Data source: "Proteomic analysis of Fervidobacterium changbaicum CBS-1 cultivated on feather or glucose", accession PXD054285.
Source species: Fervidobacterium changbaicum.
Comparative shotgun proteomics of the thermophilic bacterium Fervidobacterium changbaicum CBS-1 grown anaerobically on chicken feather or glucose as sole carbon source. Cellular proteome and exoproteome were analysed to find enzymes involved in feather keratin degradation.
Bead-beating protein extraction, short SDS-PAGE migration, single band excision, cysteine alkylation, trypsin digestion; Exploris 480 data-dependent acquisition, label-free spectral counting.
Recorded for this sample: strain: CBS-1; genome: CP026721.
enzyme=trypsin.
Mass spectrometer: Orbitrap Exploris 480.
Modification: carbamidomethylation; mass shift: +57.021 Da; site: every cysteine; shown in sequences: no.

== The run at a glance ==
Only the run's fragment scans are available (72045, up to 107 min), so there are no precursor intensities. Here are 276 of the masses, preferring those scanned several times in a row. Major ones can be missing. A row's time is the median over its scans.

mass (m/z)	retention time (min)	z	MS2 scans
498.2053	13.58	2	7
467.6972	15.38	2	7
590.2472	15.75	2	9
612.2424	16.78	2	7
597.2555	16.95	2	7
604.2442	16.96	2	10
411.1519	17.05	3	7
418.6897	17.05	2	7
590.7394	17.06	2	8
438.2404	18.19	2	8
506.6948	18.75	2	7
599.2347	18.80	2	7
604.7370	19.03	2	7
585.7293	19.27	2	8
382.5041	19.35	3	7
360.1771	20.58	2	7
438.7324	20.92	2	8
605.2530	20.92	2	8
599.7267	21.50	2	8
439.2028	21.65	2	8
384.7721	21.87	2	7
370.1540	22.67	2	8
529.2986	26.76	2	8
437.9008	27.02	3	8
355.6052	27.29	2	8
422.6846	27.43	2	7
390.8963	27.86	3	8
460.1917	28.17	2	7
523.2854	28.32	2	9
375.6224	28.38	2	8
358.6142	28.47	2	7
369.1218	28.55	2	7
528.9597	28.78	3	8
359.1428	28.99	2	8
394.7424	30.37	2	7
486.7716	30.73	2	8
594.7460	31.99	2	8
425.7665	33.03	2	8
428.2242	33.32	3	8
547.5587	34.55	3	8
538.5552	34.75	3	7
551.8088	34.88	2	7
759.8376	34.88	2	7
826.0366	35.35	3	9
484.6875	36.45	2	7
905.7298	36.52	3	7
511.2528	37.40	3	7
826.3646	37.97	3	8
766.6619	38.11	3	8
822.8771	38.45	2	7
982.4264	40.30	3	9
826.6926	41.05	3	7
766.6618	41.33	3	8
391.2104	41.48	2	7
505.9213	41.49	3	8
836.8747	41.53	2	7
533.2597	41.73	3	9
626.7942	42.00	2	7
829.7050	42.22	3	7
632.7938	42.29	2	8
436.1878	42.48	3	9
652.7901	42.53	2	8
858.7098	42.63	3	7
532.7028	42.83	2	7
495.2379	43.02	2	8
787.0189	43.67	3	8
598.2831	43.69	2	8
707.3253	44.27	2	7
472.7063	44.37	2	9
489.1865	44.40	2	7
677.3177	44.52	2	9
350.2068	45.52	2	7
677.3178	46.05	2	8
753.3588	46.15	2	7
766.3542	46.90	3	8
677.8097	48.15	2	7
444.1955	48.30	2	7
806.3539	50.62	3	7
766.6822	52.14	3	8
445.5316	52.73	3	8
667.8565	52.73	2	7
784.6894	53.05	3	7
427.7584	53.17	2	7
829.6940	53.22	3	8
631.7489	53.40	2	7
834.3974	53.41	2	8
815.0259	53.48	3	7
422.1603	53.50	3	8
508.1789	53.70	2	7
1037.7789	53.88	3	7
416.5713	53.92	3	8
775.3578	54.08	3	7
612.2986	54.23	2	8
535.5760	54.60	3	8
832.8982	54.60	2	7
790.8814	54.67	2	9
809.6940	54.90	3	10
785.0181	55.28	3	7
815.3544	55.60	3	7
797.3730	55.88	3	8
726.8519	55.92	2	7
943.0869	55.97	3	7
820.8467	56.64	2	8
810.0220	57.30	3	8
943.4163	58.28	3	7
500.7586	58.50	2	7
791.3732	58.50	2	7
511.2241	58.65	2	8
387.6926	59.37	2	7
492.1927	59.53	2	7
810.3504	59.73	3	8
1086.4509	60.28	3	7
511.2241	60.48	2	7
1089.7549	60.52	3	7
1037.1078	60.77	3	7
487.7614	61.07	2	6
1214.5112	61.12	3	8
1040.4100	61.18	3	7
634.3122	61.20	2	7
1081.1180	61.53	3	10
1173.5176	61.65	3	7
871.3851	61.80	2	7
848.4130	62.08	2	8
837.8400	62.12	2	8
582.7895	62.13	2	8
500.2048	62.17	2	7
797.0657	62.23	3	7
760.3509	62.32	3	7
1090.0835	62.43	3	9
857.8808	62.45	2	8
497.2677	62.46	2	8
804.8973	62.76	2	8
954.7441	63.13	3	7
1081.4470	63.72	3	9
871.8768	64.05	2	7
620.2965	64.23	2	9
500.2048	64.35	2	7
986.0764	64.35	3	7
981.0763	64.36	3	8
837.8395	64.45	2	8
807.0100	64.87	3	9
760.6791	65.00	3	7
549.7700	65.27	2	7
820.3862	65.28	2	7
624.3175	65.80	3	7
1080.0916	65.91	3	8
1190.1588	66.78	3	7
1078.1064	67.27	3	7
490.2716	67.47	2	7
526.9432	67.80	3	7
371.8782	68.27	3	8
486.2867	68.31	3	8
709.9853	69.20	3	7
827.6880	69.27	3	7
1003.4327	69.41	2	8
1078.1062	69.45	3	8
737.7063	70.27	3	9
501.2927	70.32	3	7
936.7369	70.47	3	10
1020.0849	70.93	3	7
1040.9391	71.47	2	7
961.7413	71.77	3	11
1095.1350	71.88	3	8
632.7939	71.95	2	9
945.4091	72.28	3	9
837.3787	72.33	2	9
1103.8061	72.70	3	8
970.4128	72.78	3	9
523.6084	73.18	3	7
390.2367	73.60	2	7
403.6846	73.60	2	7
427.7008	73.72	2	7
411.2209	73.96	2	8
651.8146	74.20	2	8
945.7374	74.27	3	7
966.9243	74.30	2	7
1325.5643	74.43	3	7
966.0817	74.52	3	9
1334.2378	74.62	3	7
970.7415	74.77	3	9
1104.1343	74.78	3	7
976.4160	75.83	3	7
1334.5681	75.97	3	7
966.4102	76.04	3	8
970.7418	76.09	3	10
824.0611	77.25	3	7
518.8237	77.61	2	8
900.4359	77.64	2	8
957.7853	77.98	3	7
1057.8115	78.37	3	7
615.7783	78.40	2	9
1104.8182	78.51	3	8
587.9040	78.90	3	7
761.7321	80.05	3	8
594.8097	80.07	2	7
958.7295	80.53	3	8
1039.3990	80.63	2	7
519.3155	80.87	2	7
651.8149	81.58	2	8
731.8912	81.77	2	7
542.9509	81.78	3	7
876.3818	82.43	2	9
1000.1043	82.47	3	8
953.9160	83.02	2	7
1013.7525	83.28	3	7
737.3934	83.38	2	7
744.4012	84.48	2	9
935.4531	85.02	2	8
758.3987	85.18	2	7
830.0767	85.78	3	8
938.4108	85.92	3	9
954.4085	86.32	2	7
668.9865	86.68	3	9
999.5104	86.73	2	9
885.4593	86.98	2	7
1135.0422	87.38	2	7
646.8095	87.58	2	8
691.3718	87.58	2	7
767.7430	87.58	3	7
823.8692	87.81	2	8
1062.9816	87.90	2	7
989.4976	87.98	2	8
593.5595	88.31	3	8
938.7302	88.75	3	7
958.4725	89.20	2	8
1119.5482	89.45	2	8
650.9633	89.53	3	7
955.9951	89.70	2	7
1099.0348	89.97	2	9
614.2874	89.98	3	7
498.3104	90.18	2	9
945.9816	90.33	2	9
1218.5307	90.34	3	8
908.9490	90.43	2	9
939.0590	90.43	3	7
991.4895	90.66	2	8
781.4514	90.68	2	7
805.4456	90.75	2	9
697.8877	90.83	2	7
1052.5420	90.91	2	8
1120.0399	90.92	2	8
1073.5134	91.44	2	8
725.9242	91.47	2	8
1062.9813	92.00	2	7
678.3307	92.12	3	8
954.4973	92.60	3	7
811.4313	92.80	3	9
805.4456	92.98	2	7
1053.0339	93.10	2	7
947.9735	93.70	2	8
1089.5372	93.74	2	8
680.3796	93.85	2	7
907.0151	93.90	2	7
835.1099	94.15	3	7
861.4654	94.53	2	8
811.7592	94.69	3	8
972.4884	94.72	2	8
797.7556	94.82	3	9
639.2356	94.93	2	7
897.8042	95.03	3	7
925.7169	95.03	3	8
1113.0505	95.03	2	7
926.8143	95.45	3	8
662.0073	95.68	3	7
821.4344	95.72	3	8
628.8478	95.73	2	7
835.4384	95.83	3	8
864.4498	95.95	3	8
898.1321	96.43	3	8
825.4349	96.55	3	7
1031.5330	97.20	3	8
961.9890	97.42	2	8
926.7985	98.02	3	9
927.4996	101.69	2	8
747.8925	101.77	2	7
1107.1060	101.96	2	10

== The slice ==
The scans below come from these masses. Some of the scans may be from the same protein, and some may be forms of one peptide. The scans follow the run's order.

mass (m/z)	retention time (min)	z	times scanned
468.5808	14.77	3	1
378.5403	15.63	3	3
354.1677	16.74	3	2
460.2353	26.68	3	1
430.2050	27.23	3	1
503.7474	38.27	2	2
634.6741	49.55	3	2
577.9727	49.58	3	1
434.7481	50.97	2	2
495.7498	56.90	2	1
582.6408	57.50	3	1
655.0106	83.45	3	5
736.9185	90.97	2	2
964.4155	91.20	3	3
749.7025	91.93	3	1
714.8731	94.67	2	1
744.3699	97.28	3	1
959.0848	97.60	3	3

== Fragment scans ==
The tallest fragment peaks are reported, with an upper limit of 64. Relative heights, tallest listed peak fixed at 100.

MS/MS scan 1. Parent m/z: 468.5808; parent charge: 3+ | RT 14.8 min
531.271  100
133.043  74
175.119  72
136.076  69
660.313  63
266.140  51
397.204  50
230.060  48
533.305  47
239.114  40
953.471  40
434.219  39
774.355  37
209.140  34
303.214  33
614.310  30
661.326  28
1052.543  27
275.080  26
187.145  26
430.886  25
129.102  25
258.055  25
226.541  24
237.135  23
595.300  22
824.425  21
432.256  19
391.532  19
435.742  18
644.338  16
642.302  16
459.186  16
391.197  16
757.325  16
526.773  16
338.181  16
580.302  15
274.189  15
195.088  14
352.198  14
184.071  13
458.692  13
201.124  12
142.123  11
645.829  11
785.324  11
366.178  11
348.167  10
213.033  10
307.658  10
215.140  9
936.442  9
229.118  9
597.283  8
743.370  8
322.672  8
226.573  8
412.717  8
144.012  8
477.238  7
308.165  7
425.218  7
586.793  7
What it could be:
#1 ITHVEYQTEKR: 0.99
From: Elongation factor Tu (tuf, A0ABX5QRM1)
Peak labels:
ion	m/z
Y immonium	136.08
y1	175.12
a2	187.15
b2	215.14
y2	303.21
y5-NH3++	322.67
internal-THV	338.18
internal-HVE-H2O	348.17
b3	352.20
internal-HVE	366.18
y9+++	397.20
y6++	412.72
y10+++	430.89
y3	432.26
y7++	477.24
y8++	526.77
y4	533.31
b5	580.30
y9-NH3++	586.79
y9++	595.30
y5-NH3	644.34
y10++	645.83
b6	743.37
y6	824.43
y7-NH3	936.44
y7	953.47
y8	1052.54

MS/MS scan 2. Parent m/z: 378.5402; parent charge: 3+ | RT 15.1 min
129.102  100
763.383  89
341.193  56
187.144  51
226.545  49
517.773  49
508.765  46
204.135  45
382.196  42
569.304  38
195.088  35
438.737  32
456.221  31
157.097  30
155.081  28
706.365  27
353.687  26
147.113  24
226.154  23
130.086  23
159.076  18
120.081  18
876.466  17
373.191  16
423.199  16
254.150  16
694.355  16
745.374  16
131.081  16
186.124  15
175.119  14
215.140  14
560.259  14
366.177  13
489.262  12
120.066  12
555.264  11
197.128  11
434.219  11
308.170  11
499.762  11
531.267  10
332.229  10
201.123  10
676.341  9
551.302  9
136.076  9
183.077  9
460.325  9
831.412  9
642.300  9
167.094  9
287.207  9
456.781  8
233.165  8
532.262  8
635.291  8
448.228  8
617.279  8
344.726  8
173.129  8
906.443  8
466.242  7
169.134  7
What it could be:
#1 VGTIGHIDHGK: 0.99
From: Elongation factor Tu (tuf, A0ABX5QRM1)
Peak labels:
ion	m/z
a2	129.10
y1-NH3	130.09
internal-GT-CO	131.08
y1	147.11
b2	157.10
internal-GT	159.08
internal-GH-CO	167.09
y2-H2O	186.12
internal-TI-CO	187.14
internal-GH	195.09
internal-TI-H2O	197.13
y2	204.14
internal-TI	215.14
internal-IGH	308.17
y3	341.19
y6++	353.69
internal-HID	366.18
y7-H2O++	373.19
y7++	382.20
internal-GHID	423.20
y8++	438.74
y4	456.22
y9++	489.26
y10-H2O++	508.77
y10++	517.77
y5	569.30
y6	706.37
y7-H2O	745.37
y7	763.38
y8	876.47

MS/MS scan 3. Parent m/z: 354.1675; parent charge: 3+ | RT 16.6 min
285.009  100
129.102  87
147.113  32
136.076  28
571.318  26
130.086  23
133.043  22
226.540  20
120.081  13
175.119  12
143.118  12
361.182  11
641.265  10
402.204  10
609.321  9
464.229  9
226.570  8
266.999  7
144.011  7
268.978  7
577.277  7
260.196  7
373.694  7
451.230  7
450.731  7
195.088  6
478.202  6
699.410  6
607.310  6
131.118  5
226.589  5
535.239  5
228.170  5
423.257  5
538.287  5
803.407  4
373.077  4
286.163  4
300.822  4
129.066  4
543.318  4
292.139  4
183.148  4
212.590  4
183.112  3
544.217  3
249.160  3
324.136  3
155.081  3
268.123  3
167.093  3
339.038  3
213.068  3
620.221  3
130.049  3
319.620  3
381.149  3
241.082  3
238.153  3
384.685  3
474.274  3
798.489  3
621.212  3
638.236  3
What it could be:
#1 CPGHADYIK: 0.99
From: Elongation factor Tu (tuf, A0ABX5QRM1)
Peak labels:
ion	m/z
y1-H2O	129.10
y1-NH3	130.09
a1	133.04
Y immonium	136.08
y1	147.11
b4++	226.59
y2	260.20
internal-PGH	292.14
y8+++	300.82
b6++	319.62
y6++	373.69
internal-GHAD	381.15
y7++	402.20
y3	423.26
y8++	450.73
y8++ iso1	451.23
internal-PGHAD	478.20
y4	538.29
y5	609.32
b6-H2O	620.22
b6	638.24
internal-PGHADY	641.27
y7	803.41

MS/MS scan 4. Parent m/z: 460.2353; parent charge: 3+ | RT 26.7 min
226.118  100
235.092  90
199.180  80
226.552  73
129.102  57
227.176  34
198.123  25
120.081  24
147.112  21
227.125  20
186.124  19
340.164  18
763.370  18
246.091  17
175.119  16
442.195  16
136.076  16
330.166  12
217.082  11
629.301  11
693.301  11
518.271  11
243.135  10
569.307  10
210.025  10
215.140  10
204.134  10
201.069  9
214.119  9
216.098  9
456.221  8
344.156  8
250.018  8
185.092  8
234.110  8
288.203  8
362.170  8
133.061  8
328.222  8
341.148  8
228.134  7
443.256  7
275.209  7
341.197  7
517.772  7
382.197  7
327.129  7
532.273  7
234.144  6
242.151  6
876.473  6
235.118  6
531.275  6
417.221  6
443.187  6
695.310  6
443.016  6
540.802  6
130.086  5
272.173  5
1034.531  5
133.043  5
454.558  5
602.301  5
Relative to scan 2, this peptide measures about 245.09 Da heavier. Recurring here: scan 2's y2, y3, y4, y5, y7, y7++, y8 and y10++.
What it could be:
#1 MNVGTIGHIDHGK: 0.90
From: Elongation factor Tu (tuf, A0ABX5QRM1)
Peak labels:
ion	m/z
y1-H2O	129.10
y1-NH3	130.09
y1	147.11
y2-H2O	186.12
y2	204.13
b2	246.09
y3	341.20
y7++	382.20
parent-NH3+++	454.56
y4	456.22
y10++	517.77
y5	569.31
y7	763.37
y8	876.47
y10	1034.53

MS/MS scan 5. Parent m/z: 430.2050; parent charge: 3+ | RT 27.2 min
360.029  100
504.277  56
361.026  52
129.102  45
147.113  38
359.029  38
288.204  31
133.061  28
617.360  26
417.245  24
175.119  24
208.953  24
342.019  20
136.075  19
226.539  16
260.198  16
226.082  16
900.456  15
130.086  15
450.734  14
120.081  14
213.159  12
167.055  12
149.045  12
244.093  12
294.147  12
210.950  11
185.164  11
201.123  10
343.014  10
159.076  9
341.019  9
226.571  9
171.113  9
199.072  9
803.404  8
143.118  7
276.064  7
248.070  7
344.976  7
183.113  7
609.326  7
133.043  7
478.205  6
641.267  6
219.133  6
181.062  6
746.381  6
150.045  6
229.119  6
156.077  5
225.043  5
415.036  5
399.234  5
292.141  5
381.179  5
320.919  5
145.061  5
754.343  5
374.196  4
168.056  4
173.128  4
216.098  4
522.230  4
Relative to scan 3, the neutral mass is about 228.11 Da heavier. Shared peaks include that scan's y1, y2, y5, y7 and y8++.
What it could be:
#1 IDCPGHADYIK: 0.99
From: Elongation factor Tu (tuf, A0ABX5QRM1)
Peak labels:
ion	m/z
y1-H2O	129.10
y1-NH3	130.09
C(cam) immonium	133.04
Y immonium	136.08
y1	147.11
a2	201.12
b2	229.12
y2	260.20
y8++	450.73
y9-NH3++	522.23
y5	609.33
y6	746.38
y7	803.40
y8	900.46

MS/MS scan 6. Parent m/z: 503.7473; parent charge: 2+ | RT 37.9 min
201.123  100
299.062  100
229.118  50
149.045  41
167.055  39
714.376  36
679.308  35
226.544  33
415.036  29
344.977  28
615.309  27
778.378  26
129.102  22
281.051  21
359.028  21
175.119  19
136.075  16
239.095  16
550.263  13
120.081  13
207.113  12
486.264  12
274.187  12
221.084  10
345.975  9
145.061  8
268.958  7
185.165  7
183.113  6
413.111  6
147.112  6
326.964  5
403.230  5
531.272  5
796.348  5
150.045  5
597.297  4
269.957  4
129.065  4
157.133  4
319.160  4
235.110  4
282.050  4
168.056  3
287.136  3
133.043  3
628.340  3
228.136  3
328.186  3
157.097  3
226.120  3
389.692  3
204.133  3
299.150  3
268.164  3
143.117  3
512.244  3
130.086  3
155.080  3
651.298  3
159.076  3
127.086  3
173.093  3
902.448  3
What it could be:
#1 DLVEM(+15.99)EVR: 0.99
From: Elongation factor Tu (tuf, A0ABX5QRM1)
Peak labels:
ion	m/z
y1	175.12
a2	201.12
b2	229.12
y2	274.19
b3	328.19
y6++	389.69
y3	403.23
y4-CH4SO	486.26
y4	550.26
y5-CH4SO	615.31
y5	679.31
y6-CH4SO	714.38
y6	778.38

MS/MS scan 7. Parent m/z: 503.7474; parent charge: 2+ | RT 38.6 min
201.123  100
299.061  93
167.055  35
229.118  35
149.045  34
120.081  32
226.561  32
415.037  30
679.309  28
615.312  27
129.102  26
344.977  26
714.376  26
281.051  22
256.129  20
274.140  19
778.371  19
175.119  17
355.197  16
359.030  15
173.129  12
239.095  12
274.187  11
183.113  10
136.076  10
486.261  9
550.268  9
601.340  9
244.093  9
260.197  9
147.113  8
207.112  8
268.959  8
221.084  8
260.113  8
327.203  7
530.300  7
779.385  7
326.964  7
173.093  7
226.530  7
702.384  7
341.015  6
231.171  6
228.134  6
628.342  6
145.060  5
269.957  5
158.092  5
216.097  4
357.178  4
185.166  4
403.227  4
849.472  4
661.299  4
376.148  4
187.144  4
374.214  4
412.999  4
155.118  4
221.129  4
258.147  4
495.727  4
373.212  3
The same precursor as scan 6. The peaks in common include scan 6's b2, y1, y2, y3, y4, y5 and y6.
What it could be:
#1 DLVEM(+15.99)EVR: 0.99
From: Elongation factor Tu (tuf, A0ABX5QRM1)
Peak labels:
ion	m/z
y1-NH3	158.09
y1	175.12
a2	201.12
b2	229.12
y2	274.19
y3	403.23
y4	550.27
y5-CH4SO	615.31
y5-H2O	661.30
y5	679.31
y6-CH4SO	714.38
y6	778.37

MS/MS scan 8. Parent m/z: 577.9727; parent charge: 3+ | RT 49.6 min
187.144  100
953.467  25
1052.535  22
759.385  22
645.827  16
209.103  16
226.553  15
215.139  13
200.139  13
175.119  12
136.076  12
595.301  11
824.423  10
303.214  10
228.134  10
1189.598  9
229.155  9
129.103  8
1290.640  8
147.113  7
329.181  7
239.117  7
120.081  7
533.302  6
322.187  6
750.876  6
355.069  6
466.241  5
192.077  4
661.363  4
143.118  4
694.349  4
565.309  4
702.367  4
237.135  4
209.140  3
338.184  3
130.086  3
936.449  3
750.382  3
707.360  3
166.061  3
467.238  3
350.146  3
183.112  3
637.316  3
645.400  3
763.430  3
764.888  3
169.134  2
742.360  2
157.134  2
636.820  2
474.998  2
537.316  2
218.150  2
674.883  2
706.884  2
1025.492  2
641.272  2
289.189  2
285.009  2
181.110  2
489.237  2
Against scan 1, this peptide measures about 328.18 Da heavier. The peaks in common include scan 1's y1, y2, y4, y6, y7, y8, y9++ and y10++.
What it could be:
#1 TINITHVEYQTEKR: 0.99
From: Elongation factor Tu (tuf, A0ABX5QRM1)
Peak labels:
ion	m/z
Y immonium	136.08
y1	175.12
a2	187.14
internal-IN-CO	200.14
internal-HV-CO	209.14
b2	215.14
internal-IN	228.13
internal-HV	237.14
y2	303.21
b3	329.18
internal-THV	338.18
internal-NITH	466.24
y4	533.30
y9++	595.30
y10-H2O++	636.82
y10-NH3++	637.32
y10++	645.83
y5	661.36
y11++	702.37
y12-H2O++	750.38
y12-NH3++	750.88
y12++	759.39
y6	824.42
y7-NH3	936.45
y7	953.47
y8	1052.54
y9	1189.60
y10	1290.64

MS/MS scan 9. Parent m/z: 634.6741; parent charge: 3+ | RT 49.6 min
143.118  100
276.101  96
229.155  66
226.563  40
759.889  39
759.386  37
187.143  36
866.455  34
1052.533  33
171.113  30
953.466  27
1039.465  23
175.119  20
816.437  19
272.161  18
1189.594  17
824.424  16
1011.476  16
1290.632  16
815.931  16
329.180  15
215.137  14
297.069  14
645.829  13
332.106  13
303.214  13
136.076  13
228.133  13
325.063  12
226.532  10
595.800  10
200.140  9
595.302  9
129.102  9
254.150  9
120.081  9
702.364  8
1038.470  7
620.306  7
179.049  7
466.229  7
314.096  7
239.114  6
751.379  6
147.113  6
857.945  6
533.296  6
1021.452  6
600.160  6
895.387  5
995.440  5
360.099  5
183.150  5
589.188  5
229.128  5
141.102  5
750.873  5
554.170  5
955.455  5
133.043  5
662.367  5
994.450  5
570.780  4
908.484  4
Against scan 8, the neutral mass is about 170.10 Da heavier. The peaks in common include scan 8's y7, y8, y9, y9++, y10, y10++, y11++ and y12++.
What it could be:
#1 GITINITHVEYQTEKR: 0.99
From: Elongation factor Tu (tuf, A0ABX5QRM1)
Peak labels:
ion	m/z
Y immonium	136.08
a2	143.12
b2	171.11
y1	175.12
internal-IT-CO	187.14
internal-IN-CO	200.14
internal-IT	215.14
internal-IN	228.13
internal-TH	239.11
b3-H2O	254.15
b3	272.16
y2	303.21
internal-TIN	329.18
y9++	595.30
y9++ iso1	595.80
y10++	645.83
y11++	702.36
y12-NH3++	750.87
y12-NH3++ iso1	751.38
y12++	759.39
y12++ iso1	759.89
y13++	815.93
y13++ iso1	816.44
y6	824.42
y14-NH3++	857.95
y14++	866.46
y7	953.47
y8	1052.53
y9	1189.59
y10	1290.63

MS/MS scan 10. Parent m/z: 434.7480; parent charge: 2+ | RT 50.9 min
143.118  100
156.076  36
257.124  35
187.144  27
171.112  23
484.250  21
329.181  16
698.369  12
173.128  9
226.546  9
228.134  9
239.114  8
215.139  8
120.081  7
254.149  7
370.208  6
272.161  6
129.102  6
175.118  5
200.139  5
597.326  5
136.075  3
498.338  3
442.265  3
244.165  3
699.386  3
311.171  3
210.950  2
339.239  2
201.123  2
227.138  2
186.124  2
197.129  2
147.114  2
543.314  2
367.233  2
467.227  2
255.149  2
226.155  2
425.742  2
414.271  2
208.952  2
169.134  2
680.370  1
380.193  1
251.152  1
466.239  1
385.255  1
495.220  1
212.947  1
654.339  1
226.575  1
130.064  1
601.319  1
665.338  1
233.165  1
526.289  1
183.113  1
Against scan 9, the neutral mass is about 1033.52 Da lighter. Shared peaks include that scan's b2 and b3. Moved by the same mass: that scan's y9 to 156.08 (y1 here).
What it could be:
#1 GITINITH: 0.99
From: Elongation factor Tu (tuf, A0ABX5QRM1)
Peak labels:
ion	m/z
a2	143.12
y1	156.08
b2	171.11
internal-IT-CO	187.14
internal-IT-H2O	197.13
internal-IN-CO	200.14
internal-IT	215.14
internal-IN	228.13
y2-H2O	239.11
a3	244.17
b3-H2O	254.15
y2	257.12
b3	272.16
internal-TIN-H2O	311.17
internal-TIN	329.18
b4-H2O	367.23
y3	370.21
parent-H2O++	425.74
internal-ITIN	442.27
y4-H2O	466.24
y4-NH3	467.23
y4	484.25
y6-H2O	680.37

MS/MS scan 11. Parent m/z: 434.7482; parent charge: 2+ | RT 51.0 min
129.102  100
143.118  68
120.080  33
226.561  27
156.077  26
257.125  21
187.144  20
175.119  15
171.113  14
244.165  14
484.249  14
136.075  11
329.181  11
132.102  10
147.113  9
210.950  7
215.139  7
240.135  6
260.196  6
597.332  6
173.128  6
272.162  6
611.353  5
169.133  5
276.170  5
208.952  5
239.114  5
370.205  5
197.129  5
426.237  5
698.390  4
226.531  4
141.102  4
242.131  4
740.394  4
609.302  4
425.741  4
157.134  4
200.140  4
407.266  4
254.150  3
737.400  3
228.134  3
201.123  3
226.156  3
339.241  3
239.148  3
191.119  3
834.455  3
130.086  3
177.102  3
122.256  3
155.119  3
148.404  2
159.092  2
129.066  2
The same precursor as scan 10 and at about the same time. Recurring here: scan 10's b2, b3, y1, y2, y3 and y4.
What it could be:
#1 GITINITH: 0.99
From: Elongation factor Tu (tuf, A0ABX5QRM1)
Peak labels:
ion	m/z
a2	143.12
y1	156.08
b2	171.11
y2-H2O	239.11
a3	244.17
b3-H2O	254.15
y2	257.13
b3	272.16
internal-TIN	329.18
y3	370.21
parent-H2O++	425.74
parent-NH3++	426.24
y4	484.25
y5	597.33
y6	698.39

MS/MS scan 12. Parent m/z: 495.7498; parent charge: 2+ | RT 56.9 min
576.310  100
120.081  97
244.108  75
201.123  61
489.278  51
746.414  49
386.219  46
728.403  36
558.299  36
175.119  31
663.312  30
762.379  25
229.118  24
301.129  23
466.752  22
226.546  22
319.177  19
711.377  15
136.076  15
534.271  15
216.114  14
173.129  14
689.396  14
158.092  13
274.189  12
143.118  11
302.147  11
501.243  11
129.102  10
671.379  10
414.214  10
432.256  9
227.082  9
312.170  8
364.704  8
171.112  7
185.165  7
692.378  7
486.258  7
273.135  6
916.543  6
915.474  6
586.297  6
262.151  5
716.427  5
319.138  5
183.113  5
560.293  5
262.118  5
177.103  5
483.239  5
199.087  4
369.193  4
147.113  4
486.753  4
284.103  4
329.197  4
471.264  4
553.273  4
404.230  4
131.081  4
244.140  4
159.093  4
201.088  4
Against scan 6, this peptide measures about 16.00 Da lighter. Shared peaks include scan 6's b2, y1 and y2. Moved by the same mass: scan 6's y4 to 534.27, y5 to 663.31, y6 to 762.38.
What it could be:
#1 DLVEMEVR: 0.98
From: Elongation factor Tu (tuf, A0ABX5QRM1)
Peak labels:
ion	m/z
y1-NH3	158.09
y1	175.12
a2	201.12
b2	229.12
y2	274.19
y4	534.27
y5	663.31
y6	762.38

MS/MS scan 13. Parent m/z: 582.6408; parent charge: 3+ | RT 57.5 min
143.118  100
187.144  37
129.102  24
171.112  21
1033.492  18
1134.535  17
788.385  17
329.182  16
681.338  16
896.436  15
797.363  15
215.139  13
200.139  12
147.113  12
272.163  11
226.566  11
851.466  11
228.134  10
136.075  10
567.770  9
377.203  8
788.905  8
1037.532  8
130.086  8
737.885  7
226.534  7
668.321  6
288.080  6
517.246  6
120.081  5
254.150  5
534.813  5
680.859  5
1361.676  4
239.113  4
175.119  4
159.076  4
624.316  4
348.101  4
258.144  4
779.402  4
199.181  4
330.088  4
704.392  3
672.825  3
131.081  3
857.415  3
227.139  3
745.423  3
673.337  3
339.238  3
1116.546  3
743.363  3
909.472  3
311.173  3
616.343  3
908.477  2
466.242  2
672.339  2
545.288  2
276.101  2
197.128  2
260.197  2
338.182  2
Compared with scan 9, the neutral mass is about 156.10 Da lighter. The peaks in common include scan 9's b2 and b3. Moved by the same mass: scan 9's y2 to 147.11 (y1 here), y6 to 668.32 (y5 here), y7 to 797.36 (y6 here), y8 to 896.44 (y7 here), y9 to 1033.49 (y8 here).
What it could be:
#1 GITINITHVEYQTEK: 0.99
From: Elongation factor Tu (tuf, A0ABX5QRM1)
Peak labels:
ion	m/z
y1-H2O	129.10
y1-NH3	130.09
Y immonium	136.08
a2	143.12
y1	147.11
b2	171.11
internal-IT-CO	187.14
internal-IT-H2O	197.13
internal-IN-CO	200.14
internal-IT	215.14
internal-IN	228.13
internal-TH	239.11
b3-H2O	254.15
y2-H2O	258.14
b3	272.16
internal-TIN-H2O	311.17
internal-TIN	329.18
internal-THV	338.18
y3	377.20
internal-NITH	466.24
y8++	517.25
y9++	567.77
y10++	624.32
y5	668.32
y11-H2O++	672.34
y11-NH3++	672.83
y11++	681.34
y12++	737.89
y13-H2O++	779.40
y6	797.36
y7	896.44
y8	1033.49
y9-H2O	1116.55
y9	1134.54
y11	1361.68

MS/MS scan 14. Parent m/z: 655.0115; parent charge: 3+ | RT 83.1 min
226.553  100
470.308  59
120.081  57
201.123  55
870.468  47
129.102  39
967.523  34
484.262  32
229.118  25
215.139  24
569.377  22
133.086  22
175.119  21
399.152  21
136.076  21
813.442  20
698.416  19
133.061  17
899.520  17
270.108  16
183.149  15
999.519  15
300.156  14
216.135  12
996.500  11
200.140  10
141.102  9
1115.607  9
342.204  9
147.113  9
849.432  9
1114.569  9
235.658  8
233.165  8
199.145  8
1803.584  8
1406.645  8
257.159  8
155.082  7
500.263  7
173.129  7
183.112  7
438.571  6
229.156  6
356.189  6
What it could be:
#1 DLLSKYEFPGDEVPVVR: 0.99
From: Elongation factor Tu (tuf, A0ABX5QRM1)
Peak labels:
ion	m/z
F immonium	120.08
Y immonium	136.08
internal-PG	155.08
y1	175.12
internal-VV	199.15
a2	201.12
internal-SK	216.14
b2	229.12
y4++	235.66
y2-NH3	257.16
internal-PGD	270.11
b3	342.20
internal-PGDE	399.15
y4	470.31
y9++	484.26
y5	569.38
y6	698.42
y7	813.44
b7	849.43
y8	870.47
y9	967.52
b8	996.50

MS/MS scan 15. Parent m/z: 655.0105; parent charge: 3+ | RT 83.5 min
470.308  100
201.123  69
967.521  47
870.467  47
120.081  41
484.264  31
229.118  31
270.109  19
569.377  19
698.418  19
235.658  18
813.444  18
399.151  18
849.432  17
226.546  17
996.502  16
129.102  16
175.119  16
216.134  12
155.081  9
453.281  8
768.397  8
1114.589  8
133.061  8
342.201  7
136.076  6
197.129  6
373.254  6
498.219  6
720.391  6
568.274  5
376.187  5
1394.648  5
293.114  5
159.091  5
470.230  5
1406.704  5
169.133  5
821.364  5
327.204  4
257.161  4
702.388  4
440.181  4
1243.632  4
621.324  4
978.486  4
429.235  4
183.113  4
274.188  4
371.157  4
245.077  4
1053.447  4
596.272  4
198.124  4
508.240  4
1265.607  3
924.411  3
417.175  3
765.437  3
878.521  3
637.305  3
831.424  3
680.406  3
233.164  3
The same precursor as scan 14 and at about the same time. Recurring here: scan 14's y4, y4++, y5, y6, y7, y8, y9 and y9++.
What it could be:
#1 DLLSKYEFPGDEVPVVR: 0.99
From: Elongation factor Tu (tuf, A0ABX5QRM1)
Peak labels:
ion	m/z
F immonium	120.08
Y immonium	136.08
internal-PG	155.08
internal-VP-CO	169.13
y1	175.12
internal-VP	197.13
internal-SK-H2O	198.12
a2	201.12
internal-SK	216.13
b2	229.12
y4++	235.66
internal-DE	245.08
y2-NH3	257.16
internal-PGD	270.11
y2	274.19
internal-YE	293.11
b3	342.20
y3	373.25
internal-PGDE	399.15
internal-FPGD	417.18
b4	429.24
internal-YEF	440.18
y4-NH3	453.28
y4	470.31
y9++	484.26
internal-PGDEV	498.22
internal-SKYE	508.24
internal-KYEF	568.27
y5	569.38
y6-H2O	680.41
y6	698.42
b6-H2O	702.39
b6	720.39
y7	813.44
b7-H2O	831.42
b7	849.43
y8	870.47
y9	967.52
b8-H2O	978.49
b8	996.50
y10	1114.59
y11	1243.63
b11	1265.61
b12	1394.65
y12	1406.70

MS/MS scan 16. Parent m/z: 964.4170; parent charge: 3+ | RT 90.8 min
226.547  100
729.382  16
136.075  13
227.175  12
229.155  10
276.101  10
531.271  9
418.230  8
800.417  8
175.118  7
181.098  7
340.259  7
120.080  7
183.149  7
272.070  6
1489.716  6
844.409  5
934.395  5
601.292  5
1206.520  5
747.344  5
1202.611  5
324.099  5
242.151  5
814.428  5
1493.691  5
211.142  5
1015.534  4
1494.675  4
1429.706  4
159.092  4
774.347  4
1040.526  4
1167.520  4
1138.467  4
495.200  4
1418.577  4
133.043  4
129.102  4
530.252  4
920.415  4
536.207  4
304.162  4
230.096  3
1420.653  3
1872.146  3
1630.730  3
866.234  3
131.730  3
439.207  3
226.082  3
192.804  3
What it could be:
#1 YCSFFGWADYTPYEM(+15.99)IDKAPEER: 0.90
From: Elongation factor Tu (tuf, A0ABX5QRM1)
Peak labels:
ion	m/z
F immonium	120.08
C(cam) immonium	133.04
Y immonium	136.08
W immonium	159.09
y1	175.12
y2	304.16
b2	324.10
y4	530.25
internal-WADY	536.21
y5	601.29
y6	729.38
y12++	747.34
y7	844.41
y9-CH4SO	1040.53
y19++	1167.52
y12	1493.69

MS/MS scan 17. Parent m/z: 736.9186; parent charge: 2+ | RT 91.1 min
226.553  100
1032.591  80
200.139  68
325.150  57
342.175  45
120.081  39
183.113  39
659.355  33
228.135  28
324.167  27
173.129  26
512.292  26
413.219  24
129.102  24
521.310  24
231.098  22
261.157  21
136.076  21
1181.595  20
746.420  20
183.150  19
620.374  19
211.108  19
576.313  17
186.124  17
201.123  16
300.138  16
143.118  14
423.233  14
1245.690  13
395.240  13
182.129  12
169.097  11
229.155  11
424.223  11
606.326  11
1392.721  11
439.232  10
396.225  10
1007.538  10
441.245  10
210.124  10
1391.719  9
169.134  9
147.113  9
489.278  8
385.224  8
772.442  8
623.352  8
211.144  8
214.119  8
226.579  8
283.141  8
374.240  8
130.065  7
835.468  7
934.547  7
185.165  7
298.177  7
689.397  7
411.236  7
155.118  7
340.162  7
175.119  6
What it could be:
#1 QVNVPAMIVFINK: 0.99
From: Elongation factor Tu (tuf, A0ABX5QRM1)
Peak labels:
ion	m/z
F immonium	120.08
y1-H2O	129.10
y1	147.11
internal-PA	169.10
internal-VN-CO	186.12
a2	200.14
b2-H2O	210.12
b2-NH3	211.11
internal-VN	214.12
b2	228.14
y2	261.16
internal-PAM	300.14
b3-H2O	324.17
b3-NH3	325.15
b3	342.18
y3	374.24
internal-PAMI	413.22
b4-H2O	423.23
b4-NH3	424.22
b4	441.25
internal-PAMIV	512.29
y4	521.31
y5	620.37
y11++	623.35
internal-PAMIVF	659.36
y9	1032.59
y11	1245.69

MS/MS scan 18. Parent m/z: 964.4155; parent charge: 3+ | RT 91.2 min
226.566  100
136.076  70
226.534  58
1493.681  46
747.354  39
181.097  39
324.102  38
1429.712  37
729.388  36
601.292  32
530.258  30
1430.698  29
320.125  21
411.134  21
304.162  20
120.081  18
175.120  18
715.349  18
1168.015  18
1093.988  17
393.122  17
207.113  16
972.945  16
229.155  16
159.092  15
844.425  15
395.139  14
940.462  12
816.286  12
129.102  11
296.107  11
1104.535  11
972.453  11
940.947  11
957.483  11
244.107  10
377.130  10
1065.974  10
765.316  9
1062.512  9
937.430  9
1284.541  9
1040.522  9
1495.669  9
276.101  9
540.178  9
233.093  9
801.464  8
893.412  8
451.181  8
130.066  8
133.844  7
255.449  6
The same precursor as scan 16 and at about the same time. Recurring here: that scan's y1, y2, y4, y5, y6, y7, y12 and y12++.
What it could be:
#1 YCSFFGWADYTPYEM(+15.99)IDKAPEER: 0.99
From: Elongation factor Tu (tuf, A0ABX5QRM1)
Peak labels:
ion	m/z
F immonium	120.08
Y immonium	136.08
W immonium	159.09
y1	175.12
internal-GW	244.11
a2	296.11
y2	304.16
b2	324.10
internal-CSF-H2O	377.13
b3-H2O	393.12
internal-CSF	395.14
b3	411.13
internal-ADYT	451.18
y4	530.26
y5	601.29
y12-CH4SO++	715.35
y6	729.39
y12++	747.35
internal-PYEM(+15.99)ID	765.32
y7	844.43
y8-NH3	940.46
y8	957.48
y16++	972.45
y18++	1093.99
y9	1104.54
y12	1493.68

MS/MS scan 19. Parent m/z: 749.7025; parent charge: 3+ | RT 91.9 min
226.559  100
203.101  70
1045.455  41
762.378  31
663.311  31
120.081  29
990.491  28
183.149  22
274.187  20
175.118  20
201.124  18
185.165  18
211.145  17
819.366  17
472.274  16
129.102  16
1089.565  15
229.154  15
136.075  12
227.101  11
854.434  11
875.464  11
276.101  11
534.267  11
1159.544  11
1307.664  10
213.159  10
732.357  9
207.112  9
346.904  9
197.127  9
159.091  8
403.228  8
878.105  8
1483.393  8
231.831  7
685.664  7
Relative to scan 7, the neutral mass is about 1240.61 Da heavier. Recurring here: scan 7's y1, y2 and y3.
What it could be:
#1 KVDM(+15.99)VDDPELVDLVEMEVR: 0.99
From: Elongation factor Tu (tuf, A0ABX5QRM1)
Peak labels:
ion	m/z
y1	175.12
b2-NH3	211.15
y2	274.19
y3	403.23
y4	534.27
y5	663.31
y6	762.38
y7	875.46
y8	990.49
b9	1045.46
y9	1089.57

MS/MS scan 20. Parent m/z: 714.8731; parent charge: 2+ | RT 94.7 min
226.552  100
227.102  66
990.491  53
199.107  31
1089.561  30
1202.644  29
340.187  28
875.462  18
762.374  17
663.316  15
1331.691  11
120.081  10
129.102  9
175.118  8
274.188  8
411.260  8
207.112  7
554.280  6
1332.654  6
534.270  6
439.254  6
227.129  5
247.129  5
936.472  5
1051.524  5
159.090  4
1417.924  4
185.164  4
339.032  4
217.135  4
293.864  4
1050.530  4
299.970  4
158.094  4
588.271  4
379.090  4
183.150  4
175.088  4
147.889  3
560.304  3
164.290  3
Against scan 12, the neutral mass is about 438.25 Da heavier. The peaks in common include scan 12's y1, y2, y4, y5 and y6.
What it could be:
#1 PELVDLVEMEVR: 0.99
From: Elongation factor Tu (tuf, A0ABX5QRM1)
Peak labels:
ion	m/z
y1-NH3	158.09
y1	175.12
a2	199.11
b2	227.10
y2	274.19
b3	340.19
a4	411.26
b4	439.25
y4	534.27
b5	554.28
y5	663.32
y6	762.37
y7	875.46
y8	990.49
y9	1089.56
y10	1202.64
y11	1331.69

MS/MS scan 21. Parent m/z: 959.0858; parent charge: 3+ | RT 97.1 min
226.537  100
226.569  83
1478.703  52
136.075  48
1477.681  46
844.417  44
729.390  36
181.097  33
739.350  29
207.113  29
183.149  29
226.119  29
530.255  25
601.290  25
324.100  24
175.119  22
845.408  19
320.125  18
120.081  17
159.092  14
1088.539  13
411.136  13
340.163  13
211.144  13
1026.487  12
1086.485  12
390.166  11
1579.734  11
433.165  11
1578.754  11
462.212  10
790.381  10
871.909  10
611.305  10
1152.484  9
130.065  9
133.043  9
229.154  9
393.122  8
Relative to scan 18, this peptide measures about 15.99 Da lighter. Recurring here: scan 18's b2, b3, y1, y4, y5, y6 and y7. Moved by the same mass, divided by the ion's charge: scan 18's y9 to 1088.54, y12 to 1477.68, y12++ to 739.35.
What it could be:
#1 YCSFFGWADYTPYEMIDKAPEER: 0.90
From: Elongation factor Tu (tuf, A0ABX5QRM1)
Peak labels:
ion	m/z
F immonium	120.08
C(cam) immonium	133.04
Y immonium	136.08
W immonium	159.09
y1	175.12
b2	324.10
internal-PYE	390.17
b3-H2O	393.12
b3	411.14
internal-FGWA	462.21
y4	530.26
y5	601.29
y6	729.39
y12++	739.35
y7	844.42
y9	1088.54
y12	1477.68
y13	1578.75

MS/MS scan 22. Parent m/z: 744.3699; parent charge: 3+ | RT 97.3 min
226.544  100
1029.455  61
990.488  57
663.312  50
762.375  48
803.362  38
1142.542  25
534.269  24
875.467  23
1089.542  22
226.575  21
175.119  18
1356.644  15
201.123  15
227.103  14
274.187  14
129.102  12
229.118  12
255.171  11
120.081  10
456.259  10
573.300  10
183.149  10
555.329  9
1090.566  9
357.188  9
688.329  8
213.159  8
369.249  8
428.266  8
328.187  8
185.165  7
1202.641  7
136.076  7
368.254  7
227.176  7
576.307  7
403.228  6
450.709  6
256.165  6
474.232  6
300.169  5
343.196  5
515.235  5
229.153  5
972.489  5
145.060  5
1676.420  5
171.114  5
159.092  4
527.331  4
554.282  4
Compared with scan 19, the neutral mass is about 16.00 Da lighter. Recurring here: scan 19's y2, y3, y4, y5, y6, y7, y8 and y9. Shifted by that mass: that scan's b9 to 1029.46.
What it could be:
#1 KVDMVDDPELVDLVEMEVR: 0.99
From: Elongation factor Tu (tuf, A0ABX5QRM1)
Peak labels:
ion	m/z
y1	175.12
internal-LV-CO	185.17
internal-DL-CO	201.12
internal-LV	213.16
internal-PE	227.10
internal-DL	229.12
y2	274.19
internal-LVD	328.19
b3	343.20
y3	403.23
b8++	450.71
b4	474.23
b9++	515.24
y4	534.27
internal-PELVD	554.28
b5	573.30
y5	663.31
b6	688.33
y6	762.38
b7	803.36
y7	875.47
y8-H2O	972.49
y8	990.49
b9	1029.46
y9	1089.54
b10	1142.54
y10	1202.64
b12	1356.64

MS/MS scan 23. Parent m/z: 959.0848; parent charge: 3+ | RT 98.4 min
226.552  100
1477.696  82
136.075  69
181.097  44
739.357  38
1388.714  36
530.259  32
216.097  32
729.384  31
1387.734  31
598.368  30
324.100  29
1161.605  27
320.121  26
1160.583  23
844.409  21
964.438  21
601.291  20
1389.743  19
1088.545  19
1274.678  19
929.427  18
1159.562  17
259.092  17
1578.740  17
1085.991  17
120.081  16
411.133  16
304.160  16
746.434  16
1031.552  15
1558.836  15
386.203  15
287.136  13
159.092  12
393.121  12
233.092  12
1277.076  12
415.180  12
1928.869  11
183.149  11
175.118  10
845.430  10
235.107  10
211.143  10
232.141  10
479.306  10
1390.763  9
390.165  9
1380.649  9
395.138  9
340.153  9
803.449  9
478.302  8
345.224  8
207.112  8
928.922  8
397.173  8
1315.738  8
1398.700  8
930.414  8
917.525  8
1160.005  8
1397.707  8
Same precursor as scan 21. The peaks in common include scan 21's y4, y5, y6, y7, y9, y12, y12++ and y13.
What it could be:
#1 YCSFFGWADYTPYEMIDKAPEER: 0.99
From: Elongation factor Tu (tuf, A0ABX5QRM1)
Peak labels:
ion	m/z
F immonium	120.08
Y immonium	136.08
W immonium	159.09
y1	175.12
internal-SF-CO	207.11
internal-SF	235.11
internal-EE	259.09
y2-NH3	287.14
y2	304.16
b2	324.10
internal-PYE	390.17
b3-H2O	393.12
internal-CSF	395.14
b3	411.13
y4	530.26
y5	601.29
y6	729.38
y12++	739.36
y7	844.41
y15++	928.92
y16++	964.44
y18++	1085.99
y9	1088.55
y11	1380.65
y12	1477.70
y13	1578.74

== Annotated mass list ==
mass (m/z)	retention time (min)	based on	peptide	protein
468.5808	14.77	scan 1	ITHVEYQTEKR	tuf
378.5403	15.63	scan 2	VGTIGHIDHGK	tuf
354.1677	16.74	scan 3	CPGHADYIK	tuf
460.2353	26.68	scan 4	MNVGTIGHIDHGK	tuf
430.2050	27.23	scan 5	IDCPGHADYIK	tuf
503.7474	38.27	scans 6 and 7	DLVEM(+15.99)EVR	tuf
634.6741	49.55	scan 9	GITINITHVEYQTEKR	tuf
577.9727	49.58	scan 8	TINITHVEYQTEKR	tuf
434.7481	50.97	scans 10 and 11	GITINITH	tuf
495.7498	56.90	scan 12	DLVEMEVR	tuf
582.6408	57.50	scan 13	GITINITHVEYQTEK	tuf
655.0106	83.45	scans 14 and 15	DLLSKYEFPGDEVPVVR	tuf
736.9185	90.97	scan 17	QVNVPAMIVFINK	tuf
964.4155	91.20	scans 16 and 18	YCSFFGWADYTPYEM(+15.99)IDKAPEER	tuf
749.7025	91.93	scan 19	KVDM(+15.99)VDDPELVDLVEMEVR	tuf
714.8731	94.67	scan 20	PELVDLVEMEVR	tuf
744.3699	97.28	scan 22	KVDMVDDPELVDLVEMEVR	tuf
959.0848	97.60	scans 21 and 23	YCSFFGWADYTPYEMIDKAPEER	tuf

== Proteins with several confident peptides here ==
- Scans 1, 2, 3, 4, 5, 6, 7, 8, 9, 10, 11, 12, 13, 14, 15, 16, 17, 18, 19, 20, 21, 22 and 23: 15 peptides of Elongation factor Tu (tuf, A0ABX5QRM1). These scans cover residues 13-25, 35-57, 60-75, 80-90 and 125-172 of its 400 residues.